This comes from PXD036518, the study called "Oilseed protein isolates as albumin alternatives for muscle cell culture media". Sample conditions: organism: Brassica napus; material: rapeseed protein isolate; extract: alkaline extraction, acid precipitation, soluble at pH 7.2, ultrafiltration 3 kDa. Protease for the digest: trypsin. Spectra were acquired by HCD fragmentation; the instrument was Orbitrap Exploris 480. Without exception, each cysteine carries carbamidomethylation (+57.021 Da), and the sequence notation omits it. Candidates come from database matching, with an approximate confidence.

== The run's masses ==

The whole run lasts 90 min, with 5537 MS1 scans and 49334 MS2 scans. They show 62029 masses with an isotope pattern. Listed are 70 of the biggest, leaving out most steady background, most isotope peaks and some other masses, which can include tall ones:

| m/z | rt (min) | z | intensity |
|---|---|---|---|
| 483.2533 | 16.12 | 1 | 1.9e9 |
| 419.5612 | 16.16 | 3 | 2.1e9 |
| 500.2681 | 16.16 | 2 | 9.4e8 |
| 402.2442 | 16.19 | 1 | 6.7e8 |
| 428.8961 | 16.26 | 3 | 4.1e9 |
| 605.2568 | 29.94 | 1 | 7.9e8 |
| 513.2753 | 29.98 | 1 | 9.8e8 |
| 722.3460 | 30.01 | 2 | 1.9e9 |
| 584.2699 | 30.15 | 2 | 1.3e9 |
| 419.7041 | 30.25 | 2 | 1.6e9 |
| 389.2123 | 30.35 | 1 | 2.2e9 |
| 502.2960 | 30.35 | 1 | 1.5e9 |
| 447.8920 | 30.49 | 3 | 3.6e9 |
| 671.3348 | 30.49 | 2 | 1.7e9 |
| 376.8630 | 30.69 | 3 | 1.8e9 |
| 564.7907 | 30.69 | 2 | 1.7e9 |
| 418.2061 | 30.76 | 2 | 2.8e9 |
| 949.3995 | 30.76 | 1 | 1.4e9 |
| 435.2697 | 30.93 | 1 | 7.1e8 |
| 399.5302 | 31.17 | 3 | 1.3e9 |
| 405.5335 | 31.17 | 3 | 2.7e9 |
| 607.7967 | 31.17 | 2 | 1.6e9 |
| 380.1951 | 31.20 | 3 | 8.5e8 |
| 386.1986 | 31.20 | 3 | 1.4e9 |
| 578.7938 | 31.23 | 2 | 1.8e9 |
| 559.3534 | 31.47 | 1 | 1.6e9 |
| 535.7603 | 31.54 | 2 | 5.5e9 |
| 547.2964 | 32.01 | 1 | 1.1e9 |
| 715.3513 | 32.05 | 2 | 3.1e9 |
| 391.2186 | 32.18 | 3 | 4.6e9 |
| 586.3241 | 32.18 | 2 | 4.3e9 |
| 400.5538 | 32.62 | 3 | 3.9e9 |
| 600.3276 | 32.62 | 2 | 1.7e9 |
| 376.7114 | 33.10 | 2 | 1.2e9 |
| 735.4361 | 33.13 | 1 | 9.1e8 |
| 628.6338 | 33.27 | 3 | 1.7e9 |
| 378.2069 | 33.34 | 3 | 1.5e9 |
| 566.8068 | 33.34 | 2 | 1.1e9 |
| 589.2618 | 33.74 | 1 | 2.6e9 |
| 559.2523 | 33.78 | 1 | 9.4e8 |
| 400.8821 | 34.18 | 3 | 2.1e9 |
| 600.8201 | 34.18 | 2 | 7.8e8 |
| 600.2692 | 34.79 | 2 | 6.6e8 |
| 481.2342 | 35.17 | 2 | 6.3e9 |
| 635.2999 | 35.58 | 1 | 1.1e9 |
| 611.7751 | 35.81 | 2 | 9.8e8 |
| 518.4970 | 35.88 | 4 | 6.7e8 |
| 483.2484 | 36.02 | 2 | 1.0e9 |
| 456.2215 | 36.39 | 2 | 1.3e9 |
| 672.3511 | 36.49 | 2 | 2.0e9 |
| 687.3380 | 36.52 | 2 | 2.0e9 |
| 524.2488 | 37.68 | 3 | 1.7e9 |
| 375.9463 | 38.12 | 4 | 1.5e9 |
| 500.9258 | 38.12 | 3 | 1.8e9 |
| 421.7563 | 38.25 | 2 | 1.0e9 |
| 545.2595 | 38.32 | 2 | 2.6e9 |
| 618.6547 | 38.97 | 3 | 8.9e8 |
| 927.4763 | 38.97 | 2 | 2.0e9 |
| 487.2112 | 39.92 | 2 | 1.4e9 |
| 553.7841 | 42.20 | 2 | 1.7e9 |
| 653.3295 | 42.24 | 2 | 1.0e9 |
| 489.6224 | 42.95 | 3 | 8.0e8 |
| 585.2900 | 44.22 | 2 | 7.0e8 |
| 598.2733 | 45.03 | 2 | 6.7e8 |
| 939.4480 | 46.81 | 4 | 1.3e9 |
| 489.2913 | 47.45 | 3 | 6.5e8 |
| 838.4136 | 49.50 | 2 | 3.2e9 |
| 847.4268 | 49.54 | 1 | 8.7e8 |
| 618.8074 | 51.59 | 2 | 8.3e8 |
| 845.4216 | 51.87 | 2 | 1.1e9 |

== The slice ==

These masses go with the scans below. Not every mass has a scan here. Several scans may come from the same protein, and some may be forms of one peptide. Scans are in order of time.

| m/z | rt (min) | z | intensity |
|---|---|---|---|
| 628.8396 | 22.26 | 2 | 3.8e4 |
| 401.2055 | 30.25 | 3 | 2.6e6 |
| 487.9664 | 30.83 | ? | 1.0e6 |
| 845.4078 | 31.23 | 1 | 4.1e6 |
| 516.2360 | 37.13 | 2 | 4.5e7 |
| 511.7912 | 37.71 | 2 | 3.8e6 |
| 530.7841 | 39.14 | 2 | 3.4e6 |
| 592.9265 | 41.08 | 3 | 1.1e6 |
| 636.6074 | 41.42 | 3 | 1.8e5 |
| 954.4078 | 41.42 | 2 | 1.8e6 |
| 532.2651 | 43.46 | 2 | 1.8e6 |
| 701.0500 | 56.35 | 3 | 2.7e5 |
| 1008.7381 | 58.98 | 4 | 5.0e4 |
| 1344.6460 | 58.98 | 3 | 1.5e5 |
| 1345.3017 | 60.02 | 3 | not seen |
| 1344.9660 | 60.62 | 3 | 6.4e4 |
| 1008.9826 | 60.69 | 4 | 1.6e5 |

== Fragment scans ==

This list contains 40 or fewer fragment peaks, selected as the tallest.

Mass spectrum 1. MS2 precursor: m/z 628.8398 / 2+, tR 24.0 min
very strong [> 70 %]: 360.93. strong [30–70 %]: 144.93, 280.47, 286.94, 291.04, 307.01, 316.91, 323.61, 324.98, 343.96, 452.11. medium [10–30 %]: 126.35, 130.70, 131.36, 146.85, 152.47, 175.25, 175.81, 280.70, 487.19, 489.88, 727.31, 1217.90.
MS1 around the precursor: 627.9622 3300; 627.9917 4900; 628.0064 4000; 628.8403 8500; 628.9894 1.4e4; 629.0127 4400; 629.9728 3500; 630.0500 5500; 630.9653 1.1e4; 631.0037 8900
Suggested sequence: not identified

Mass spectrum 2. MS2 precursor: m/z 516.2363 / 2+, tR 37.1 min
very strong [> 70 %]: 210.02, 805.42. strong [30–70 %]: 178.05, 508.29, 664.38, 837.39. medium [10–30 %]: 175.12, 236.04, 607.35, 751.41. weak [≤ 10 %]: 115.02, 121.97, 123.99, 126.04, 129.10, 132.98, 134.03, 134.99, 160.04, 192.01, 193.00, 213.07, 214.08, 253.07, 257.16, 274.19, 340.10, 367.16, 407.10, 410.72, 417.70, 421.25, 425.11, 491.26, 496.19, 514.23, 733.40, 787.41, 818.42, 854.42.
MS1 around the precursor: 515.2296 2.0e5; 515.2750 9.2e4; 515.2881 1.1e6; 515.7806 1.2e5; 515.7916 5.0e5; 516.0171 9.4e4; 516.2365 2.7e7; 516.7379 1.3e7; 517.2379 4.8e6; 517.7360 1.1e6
Suggested sequence: no peptide assigned

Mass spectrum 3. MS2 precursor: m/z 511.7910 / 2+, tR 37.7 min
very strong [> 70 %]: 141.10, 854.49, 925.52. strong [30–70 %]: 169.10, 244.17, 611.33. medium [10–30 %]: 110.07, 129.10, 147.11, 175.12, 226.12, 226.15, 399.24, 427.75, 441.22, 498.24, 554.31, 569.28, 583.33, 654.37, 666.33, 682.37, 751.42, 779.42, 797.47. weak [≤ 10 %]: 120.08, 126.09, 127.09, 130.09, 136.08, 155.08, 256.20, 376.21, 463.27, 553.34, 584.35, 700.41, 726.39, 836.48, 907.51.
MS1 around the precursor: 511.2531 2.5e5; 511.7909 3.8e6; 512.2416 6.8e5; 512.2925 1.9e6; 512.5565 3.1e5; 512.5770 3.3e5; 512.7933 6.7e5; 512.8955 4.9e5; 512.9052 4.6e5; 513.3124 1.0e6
Suggested sequence: unknown

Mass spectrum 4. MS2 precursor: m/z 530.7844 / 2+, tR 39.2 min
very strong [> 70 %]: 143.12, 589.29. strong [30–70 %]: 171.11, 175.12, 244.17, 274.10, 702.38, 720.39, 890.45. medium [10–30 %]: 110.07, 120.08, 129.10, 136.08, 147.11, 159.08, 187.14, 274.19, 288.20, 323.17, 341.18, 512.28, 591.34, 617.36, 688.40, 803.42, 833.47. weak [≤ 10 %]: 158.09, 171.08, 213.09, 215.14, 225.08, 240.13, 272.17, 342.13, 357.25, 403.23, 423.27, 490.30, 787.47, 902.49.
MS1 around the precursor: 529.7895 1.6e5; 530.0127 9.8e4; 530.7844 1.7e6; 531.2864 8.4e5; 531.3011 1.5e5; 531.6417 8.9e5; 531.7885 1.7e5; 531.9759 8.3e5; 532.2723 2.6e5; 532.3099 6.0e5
Suggested sequence: TGDVATVELR, 0.98
Peak assignments: {"y(1) +R": 175.12, "y(2) +L": 288.20, "y(5) +TVE": 617.36, "y(6) +A": 688.40, "y(7) +V": 787.47, "y(8) +D": 902.49, "b(2) +TG": 159.08, "b(3) +D": 274.10, "y(1)-NH3": 158.09}
Another precursor seems to contribute: GLSTIGEEVR/2 at m/z 530.79, with b(2) 171.11, y(2) 274.19, y(3) 403.23, y(5) 589.29, y(6) 702.38, y(7) 803.42, y(8) 890.45

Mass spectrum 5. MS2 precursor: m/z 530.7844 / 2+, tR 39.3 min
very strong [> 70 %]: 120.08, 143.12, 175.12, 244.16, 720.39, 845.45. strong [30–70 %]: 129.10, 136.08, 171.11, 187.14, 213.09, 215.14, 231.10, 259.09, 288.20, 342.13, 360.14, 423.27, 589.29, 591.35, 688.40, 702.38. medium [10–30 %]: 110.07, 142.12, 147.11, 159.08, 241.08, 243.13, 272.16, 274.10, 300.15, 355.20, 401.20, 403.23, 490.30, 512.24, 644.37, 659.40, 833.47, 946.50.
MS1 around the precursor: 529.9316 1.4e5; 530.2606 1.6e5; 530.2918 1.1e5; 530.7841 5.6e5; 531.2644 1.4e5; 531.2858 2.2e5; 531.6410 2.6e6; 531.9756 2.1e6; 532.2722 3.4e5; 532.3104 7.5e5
Same precursor as scan 4 and at about the same time. The peaks in common include scan 4's b(2), b(3), y(1), y(2) and y(6).
Suggested sequence: TGDVATVELR, 0.75
Peak assignments: {"y(1) +R": 175.12, "y(2) +L": 288.20, "y(6)": 688.40, "b(2) +TG": 159.08, "b(3) +D": 274.10}
Another precursor seems to contribute: RIKFNTLETTLTR/3 at m/z 531.64, with y(4) 490.30, y(5) 591.35, b(5) 659.40, y(6) 720.39, y(7) 833.47

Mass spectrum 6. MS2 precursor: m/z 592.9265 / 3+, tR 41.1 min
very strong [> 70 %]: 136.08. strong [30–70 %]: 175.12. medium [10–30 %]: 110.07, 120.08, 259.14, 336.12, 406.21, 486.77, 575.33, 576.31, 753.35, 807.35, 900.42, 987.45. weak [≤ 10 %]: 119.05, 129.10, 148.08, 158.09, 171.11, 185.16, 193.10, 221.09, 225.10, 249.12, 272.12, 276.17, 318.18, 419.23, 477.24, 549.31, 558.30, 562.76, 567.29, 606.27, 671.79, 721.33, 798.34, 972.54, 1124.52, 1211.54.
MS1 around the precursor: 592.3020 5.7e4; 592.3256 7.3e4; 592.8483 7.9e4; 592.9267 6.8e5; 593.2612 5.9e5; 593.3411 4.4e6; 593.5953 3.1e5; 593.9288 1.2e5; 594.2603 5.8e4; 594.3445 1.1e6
Suggested sequence: YGDVMSHSFGEGYATR, 0.99
Peak assignments: {"y(1) +R": 175.12, "y(2) +T": 276.17, "y(5) +GYA": 567.29, "y(7) +GE": 753.35, "y(8) +F": 900.42, "y(9) +S": 987.45, "y(10) +H": 1124.52, "y(10)++": 562.76, "y(11) +S": 1211.54, "y(11)++": 606.27, "y(12)++ +M": 671.79, "y(13)++ +V": 721.33, "y(15)++ +GD": 807.35, "b(2) +YG": 221.09, "b(3) +D": 336.12, "y(1)-NH3": 158.09, "y(2)-NH3": 259.14, "y(15)-H2O++": 798.34, "a(2)": 193.10, "internal SH": 225.10, "internal GDV": 272.12, "Imm-H": 110.07, "Imm-F": 120.08, "Imm-Y": 136.08}

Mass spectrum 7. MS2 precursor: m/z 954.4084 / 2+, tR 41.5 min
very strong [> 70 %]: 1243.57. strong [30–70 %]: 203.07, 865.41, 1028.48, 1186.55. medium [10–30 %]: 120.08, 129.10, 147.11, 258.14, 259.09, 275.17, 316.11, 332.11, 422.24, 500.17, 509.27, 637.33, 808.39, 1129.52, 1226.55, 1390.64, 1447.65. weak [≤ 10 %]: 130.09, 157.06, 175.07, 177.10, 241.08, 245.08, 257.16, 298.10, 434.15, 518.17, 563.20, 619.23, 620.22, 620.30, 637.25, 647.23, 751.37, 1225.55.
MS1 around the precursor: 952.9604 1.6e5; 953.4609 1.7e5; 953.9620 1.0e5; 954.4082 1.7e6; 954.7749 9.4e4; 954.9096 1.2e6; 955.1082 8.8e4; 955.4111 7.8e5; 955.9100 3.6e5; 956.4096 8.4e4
Suggested sequence: SDEEGFGGTYGGNQSFQK, 0.99
Peak assignments: {"y(1) +K": 147.11, "y(2) +Q": 275.17, "y(3) +F": 422.24, "y(4) +S": 509.27, "y(5) +Q": 637.33, "y(6) +N": 751.37, "y(7) +G": 808.39, "y(8) +G": 865.41, "y(9) +Y": 1028.48, "y(10) +T": 1129.52, "y(11) +G": 1186.55, "y(12) +G": 1243.57, "y(13) +F": 1390.64, "y(14) +G": 1447.65, "b(2) +SD": 203.07, "b(3) +E": 332.11, "b(5) +EG": 518.17, "y(1)-H2O": 129.10, "y(1)-NH3": 130.09, "y(2)-H2O": 257.16, "y(2)-NH3": 258.14, "y(5)-NH3": 620.30, "y(12)-H2O": 1225.55, "y(12)-NH3": 1226.55, "b(5)-H2O": 500.17, "b(6)-H2O": 647.23, "a(2)": 175.07, "internal EE-H2O": 241.08, "internal DE": 245.08, "internal EE": 259.09, "internal EEG-H2O": 298.10, "internal EEG": 316.11, "Imm-F": 120.08}

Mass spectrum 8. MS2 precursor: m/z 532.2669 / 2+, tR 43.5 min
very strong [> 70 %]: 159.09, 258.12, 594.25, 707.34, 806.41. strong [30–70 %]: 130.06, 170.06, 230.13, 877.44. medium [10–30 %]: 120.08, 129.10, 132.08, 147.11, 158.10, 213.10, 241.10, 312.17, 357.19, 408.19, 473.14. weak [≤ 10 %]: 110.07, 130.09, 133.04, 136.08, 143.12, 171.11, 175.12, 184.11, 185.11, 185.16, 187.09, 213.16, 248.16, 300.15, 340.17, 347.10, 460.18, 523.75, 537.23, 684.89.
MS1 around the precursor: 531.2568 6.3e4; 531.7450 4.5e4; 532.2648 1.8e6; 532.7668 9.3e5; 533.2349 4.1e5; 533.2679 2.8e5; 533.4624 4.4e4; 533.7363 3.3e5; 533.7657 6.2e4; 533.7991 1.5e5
Suggested sequence: WAVLGECTK, 0.99
Peak assignments: {"y(1) +K": 147.11, "y(2) +T": 248.16, "y(3) +C": 408.19, "y(4) +E": 537.23, "y(5) +G": 594.25, "y(6) +L": 707.34, "y(7) +V": 806.41, "y(8) +A": 877.44, "b(2) +WA": 258.12, "b(3) +V": 357.19, "y(1)-H2O": 129.10, "y(1)-NH3": 130.09, "a(2)": 230.13, "prec-NH3++": 523.75, "internal AV-CO": 143.12, "internal AV": 171.11, "internal VL-CO": 185.16, "internal VL": 213.16, "internal LGE": 300.15, "internal GEC": 347.10, "internal LGEC": 460.18, "Imm-C(cam)": 133.04, "Imm-W": 159.09}

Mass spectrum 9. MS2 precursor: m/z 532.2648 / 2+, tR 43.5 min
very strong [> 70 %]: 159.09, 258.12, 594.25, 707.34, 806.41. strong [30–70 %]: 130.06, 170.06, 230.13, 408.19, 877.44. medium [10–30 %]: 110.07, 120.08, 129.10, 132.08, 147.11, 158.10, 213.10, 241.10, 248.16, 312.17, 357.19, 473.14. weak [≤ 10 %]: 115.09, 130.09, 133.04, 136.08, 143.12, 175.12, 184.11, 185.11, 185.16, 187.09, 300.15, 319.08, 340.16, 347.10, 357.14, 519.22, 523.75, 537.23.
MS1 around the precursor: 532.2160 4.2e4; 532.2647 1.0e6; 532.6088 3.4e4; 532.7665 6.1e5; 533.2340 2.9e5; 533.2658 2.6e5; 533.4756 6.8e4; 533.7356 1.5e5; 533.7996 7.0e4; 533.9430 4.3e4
The same precursor as scan 8 and at about the same time. Recurring here: that scan's y(1), y(2), y(3), y(4), y(5), y(6), y(7) and y(8).
Suggested sequence: WAVLGECTK, 0.99
Peak assignments: {"y(1) +K": 147.11, "y(2) +T": 248.16, "y(3) +C": 408.19, "y(4) +E": 537.23, "y(5) +G": 594.25, "y(6) +L": 707.34, "y(7) +V": 806.41, "y(8) +A": 877.44, "b(2) +WA": 258.12, "b(3) +V": 357.19, "y(1)-H2O": 129.10, "y(1)-NH3": 130.09, "y(4)-H2O": 519.22, "a(2)": 230.13, "prec-NH3++": 523.75, "internal LGE": 300.15, "internal GEC": 347.10, "Imm-C(cam)": 133.04, "Imm-W": 159.09}

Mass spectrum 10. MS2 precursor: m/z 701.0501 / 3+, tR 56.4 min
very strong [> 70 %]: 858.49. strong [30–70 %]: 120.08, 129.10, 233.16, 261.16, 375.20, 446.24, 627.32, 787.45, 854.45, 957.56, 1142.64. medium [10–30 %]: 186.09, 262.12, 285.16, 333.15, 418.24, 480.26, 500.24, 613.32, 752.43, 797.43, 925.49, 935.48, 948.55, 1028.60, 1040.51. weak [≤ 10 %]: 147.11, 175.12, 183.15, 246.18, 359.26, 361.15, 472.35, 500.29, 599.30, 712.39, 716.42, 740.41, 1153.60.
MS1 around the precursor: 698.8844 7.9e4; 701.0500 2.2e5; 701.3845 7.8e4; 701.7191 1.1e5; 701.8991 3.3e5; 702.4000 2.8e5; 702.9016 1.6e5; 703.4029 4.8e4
Suggested sequence: LKPIGDAGPVIDAGGIFAYAR, 0.99
Peak assignments: {"y(1) +R": 175.12, "y(4) +AYA": 480.26, "y(5) +F": 627.32, "y(6) +I": 740.41, "y(7) +G": 797.43, "y(8) +G": 854.45, "y(9) +A": 925.49, "y(10) +D": 1040.51, "y(11) +I": 1153.60, "b(8)": 752.43, "b(10) +PV": 948.55, "internal AGG": 186.09, "Imm-F": 120.08}
Another precursor seems to contribute: LFNAVAAEDLIVK/2 at m/z 701.90, with y(1) 147.11, y(2) 246.18, b(2) 261.16, y(3) 359.26, b(3) 375.20, b(4) 446.24, y(4) 472.35, y(6) 716.42, y(7) 787.45, y(8) 858.49, y(9) 957.56, y(10) 1028.60, y(11) 1142.64

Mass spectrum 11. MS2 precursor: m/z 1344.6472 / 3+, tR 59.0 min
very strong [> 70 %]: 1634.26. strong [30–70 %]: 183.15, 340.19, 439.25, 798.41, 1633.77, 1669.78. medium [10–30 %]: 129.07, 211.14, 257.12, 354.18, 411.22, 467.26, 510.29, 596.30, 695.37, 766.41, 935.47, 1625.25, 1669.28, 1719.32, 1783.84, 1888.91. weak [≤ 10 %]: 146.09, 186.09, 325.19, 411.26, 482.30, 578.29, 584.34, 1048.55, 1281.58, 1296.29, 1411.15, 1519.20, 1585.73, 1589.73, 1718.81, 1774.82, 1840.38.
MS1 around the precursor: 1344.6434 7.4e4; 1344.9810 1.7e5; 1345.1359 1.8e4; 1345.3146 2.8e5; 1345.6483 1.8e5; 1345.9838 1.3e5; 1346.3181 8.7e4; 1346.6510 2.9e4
Suggested sequence: AGQPIEVAPSYVFLACNHCSSYFTGQVLHPNGGAVVNA, 0.90
Peak assignments: {"y(9)": 798.41, "y(10) +H": 935.47, "y(11) +L": 1048.55, "y(30)++": 1633.77, "y(31)++ +A": 1669.28, "y(32)++ +V": 1718.81, "b(2) +AG": 129.07, "b(3) +Q": 257.12, "b(4) +P": 354.18, "b(5) +I": 467.26, "b(6) +E": 596.30, "b(7) +V": 695.37, "b(8) +A": 766.41, "y(2)-H2O": 186.09, "y(30)-NH3++": 1625.25, "y(33)-NH3++": 1774.82, "b(6)-H2O": 578.29, "internal PIE": 340.19, "internal PIEV": 439.25, "internal PIEVA": 510.29, "y(30)++ 13C": 1634.26, "y(31)++ 13C": 1669.78, "y(32)++ 13C": 1719.32}

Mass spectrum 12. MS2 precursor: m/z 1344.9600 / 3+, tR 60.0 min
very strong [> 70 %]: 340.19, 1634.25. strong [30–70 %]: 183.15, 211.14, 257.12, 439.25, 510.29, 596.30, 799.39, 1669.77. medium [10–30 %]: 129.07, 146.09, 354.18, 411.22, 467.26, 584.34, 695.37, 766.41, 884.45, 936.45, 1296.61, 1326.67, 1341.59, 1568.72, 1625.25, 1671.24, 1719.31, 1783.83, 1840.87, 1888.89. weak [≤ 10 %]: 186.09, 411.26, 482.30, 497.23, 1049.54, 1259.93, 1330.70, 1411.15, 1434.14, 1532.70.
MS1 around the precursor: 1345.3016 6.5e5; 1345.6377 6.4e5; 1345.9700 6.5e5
Relative to scan 11, this peptide measures about 0.94 Da heavier. Recurring here: that scan's b(2), b(3), b(4), b(5), b(6), b(7) and b(8). Shifted by that mass, divided by the ion's charge: that scan's y(30)++ to 1634.25, y(31)++ to 1669.77, y(32)++ to 1719.31.
Suggested sequence: AGQPIEVAPSYVFLACNHCSSYFTGQVLHPN[Deamidated]GGAVVNA, 0.75 / AGQPIEVAPSYVFLACNHCSSYFTGQVLHPNGGAVVN[Deamidated]A, 0.05
Peak assignments (best match): {"y(9)": 799.39, "y(10) +H": 936.45, "y(11) +L": 1049.54, "y(26)++": 1411.15, "y(30)++": 1634.25, "y(31)++ +A": 1669.77, "y(32)++ +V": 1719.31, "y(33)++ +E": 1783.83, "y(35)++ +PI": 1888.89, "b(2) +AG": 129.07, "b(3) +Q": 257.12, "b(4) +P": 354.18, "b(5) +I": 467.26, "b(6) +E": 596.30, "b(7) +V": 695.37, "b(8) +A": 766.41, "y(2)-H2O": 186.09, "y(30)-H2O++": 1625.25, "b(24)-H2O++": 1341.59, "b(26)-H2O++": 1434.14, "internal PI-CO": 183.15, "internal PI": 211.14, "internal PIE": 340.19, "internal PIEV": 439.25, "internal SYVF": 497.23, "internal PIEVA": 510.29}

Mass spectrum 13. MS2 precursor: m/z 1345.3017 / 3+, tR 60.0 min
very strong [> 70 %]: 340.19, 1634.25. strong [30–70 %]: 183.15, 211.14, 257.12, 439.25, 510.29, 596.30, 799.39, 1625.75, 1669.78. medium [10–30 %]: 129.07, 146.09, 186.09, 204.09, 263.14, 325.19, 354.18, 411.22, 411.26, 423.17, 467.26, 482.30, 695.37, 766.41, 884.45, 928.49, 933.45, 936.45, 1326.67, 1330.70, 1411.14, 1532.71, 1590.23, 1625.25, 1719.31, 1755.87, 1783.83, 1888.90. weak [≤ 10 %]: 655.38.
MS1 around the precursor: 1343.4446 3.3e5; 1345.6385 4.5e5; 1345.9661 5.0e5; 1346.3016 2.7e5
Suggested sequence: AGQPIEVAPSYVFLACNHCSSYFTGQVLHPN[Deamidated]GGAVVNA isolated at M+1, 0.90
Peak assignments: {"y(9)": 799.39, "y(10) +H": 936.45, "y(26)++": 1411.14, "y(30)++": 1634.25, "y(31)++ +A": 1669.78, "y(32)++ +V": 1719.31, "y(33)++ +E": 1783.83, "y(35)++ +PI": 1888.90, "b(2) +AG": 129.07, "b(3) +Q": 257.12, "b(4) +P": 354.18, "b(5) +I": 467.26, "b(6) +E": 596.30, "b(7) +V": 695.37, "b(8) +A": 766.41, "y(2)-H2O": 186.09, "y(30)-H2O++": 1625.25, "y(30)-NH3++": 1625.75, "internal PI-CO": 183.15, "internal PI": 211.14, "internal YV": 263.14, "internal PIE": 340.19, "internal PIEV": 439.25, "internal PIEVA": 510.29}

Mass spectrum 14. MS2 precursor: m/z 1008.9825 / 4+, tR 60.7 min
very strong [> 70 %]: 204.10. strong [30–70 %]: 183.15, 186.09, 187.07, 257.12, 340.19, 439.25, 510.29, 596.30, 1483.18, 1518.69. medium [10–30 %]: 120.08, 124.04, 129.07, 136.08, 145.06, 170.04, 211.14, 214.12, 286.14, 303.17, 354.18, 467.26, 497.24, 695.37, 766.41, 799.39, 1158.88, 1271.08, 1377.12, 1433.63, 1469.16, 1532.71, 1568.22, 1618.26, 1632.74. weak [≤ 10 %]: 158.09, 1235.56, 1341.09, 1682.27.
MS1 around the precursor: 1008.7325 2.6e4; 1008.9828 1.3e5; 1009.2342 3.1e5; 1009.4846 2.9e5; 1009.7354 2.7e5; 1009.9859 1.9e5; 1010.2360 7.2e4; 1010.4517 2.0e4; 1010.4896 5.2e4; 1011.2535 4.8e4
Compared with scan 11, the neutral mass is about 0.98 Da heavier. Recurring here: scan 11's b(2), b(3), b(4), b(5), b(6), b(7) and b(8). Moved by the same mass: scan 11's y(9) to 799.39.
Suggested sequence: AGQPIEVAPSYVFLACNHCSSYFTGQVLHPN[Deamidated]GGAVVNA, 0.70 / AGQPIEVAPSYVFLACNHCSSYFTGQVLHPNGGAVVNA isolated at M+1, 0.05
Peak assignments (best match): {"y(2) +NA": 204.10, "y(3) +V": 303.17, "y(9)": 799.39, "b(2) +AG": 129.07, "b(3) +Q": 257.12, "b(4) +P": 354.18, "b(5) +I": 467.26, "b(6) +E": 596.30, "b(7) +V": 695.37, "b(8) +A": 766.41, "y(2)-H2O": 186.09, "y(2)-NH3": 187.07, "y(3)-NH3": 286.14, "internal PI-CO": 183.15, "internal PI": 211.14, "internal VN": 214.12, "internal PIE": 340.19, "internal PIEV": 439.25, "internal SYVF": 497.24, "internal PIEVA": 510.29, "Imm-F": 120.08, "Imm-Y": 136.08}

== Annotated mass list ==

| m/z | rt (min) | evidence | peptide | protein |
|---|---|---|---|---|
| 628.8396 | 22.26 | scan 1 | unassigned | - |
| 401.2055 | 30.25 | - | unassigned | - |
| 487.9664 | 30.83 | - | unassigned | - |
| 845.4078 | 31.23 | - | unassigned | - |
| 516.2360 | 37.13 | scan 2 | unassigned | - |
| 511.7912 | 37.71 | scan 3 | unassigned | - |
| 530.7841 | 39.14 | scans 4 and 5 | TGDVATVELR | Fe2OG dioxygenase domain-containing protein (A0ABQ8D5Z3) |
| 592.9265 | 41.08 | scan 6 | YGDVMSHSFGEGYATR | BnaC07g48560D protein (A0A078IVZ4) |
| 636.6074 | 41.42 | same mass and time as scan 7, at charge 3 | SDEEGFGGTYGGNQSFQK | BnaC07g48560D protein (A0A078IVZ4) |
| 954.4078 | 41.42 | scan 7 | SDEEGFGGTYGGNQSFQK | BnaC07g48560D protein (A0A078IVZ4) |
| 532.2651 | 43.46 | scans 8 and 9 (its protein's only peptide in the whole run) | WAVLGECTK | procollagen-proline 4-dioxygenase (A0ABQ7XX78) (rests on one peptide) |
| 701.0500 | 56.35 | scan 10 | LKPIGDAGPVIDAGGIFAYAR | a variant or close relative of Fe2OG dioxygenase domain-containing protein (A0ABQ8D5Z3) |
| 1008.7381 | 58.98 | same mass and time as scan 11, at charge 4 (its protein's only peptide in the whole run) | AGQPIEVAPSYVFLACNHCSSYFTGQVLHPNGGAVVNA | 3-oxoacyl-[acyl-carrier-protein] reductase (A0ABQ8EMC5) (rests on one peptide) |
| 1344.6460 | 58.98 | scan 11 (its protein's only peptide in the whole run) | AGQPIEVAPSYVFLACNHCSSYFTGQVLHPNGGAVVNA | 3-oxoacyl-[acyl-carrier-protein] reductase (A0ABQ8EMC5) (rests on one peptide) |
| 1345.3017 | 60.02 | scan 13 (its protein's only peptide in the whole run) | AGQPIEVAPSYVFLACNHCSSYFTGQVLHPN[Deamidated]GGAVVNA isolated at M+1 | 3-oxoacyl-[acyl-carrier-protein] reductase (A0ABQ8EMC5) (rests on one peptide) |
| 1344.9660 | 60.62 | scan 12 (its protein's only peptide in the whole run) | AGQPIEVAPSYVFLACNHCSSYFTGQVLHPN[Deamidated]GGAVVNA (uncertain) | 3-oxoacyl-[acyl-carrier-protein] reductase (A0ABQ8EMC5), if the peptide is right (rests on one peptide) |
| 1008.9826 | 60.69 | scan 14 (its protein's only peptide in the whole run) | AGQPIEVAPSYVFLACNHCSSYFTGQVLHPN[Deamidated]GGAVVNA (uncertain) | 3-oxoacyl-[acyl-carrier-protein] reductase (A0ABQ8EMC5), if the peptide is right (rests on one peptide) |

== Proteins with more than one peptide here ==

- Scans 4 and 10: 2 peptides of Fe2OG dioxygenase domain-containing protein (HID58_017041, A0ABQ8D5Z3) or of its close relatives. Scan 5 may belong here too.
- Scans 6 and 7: 2 peptides of BnaC07g48560D protein (BnaC07g48560D, A0A078IVZ4). These scans cover residues 54-87 of its 117 residues.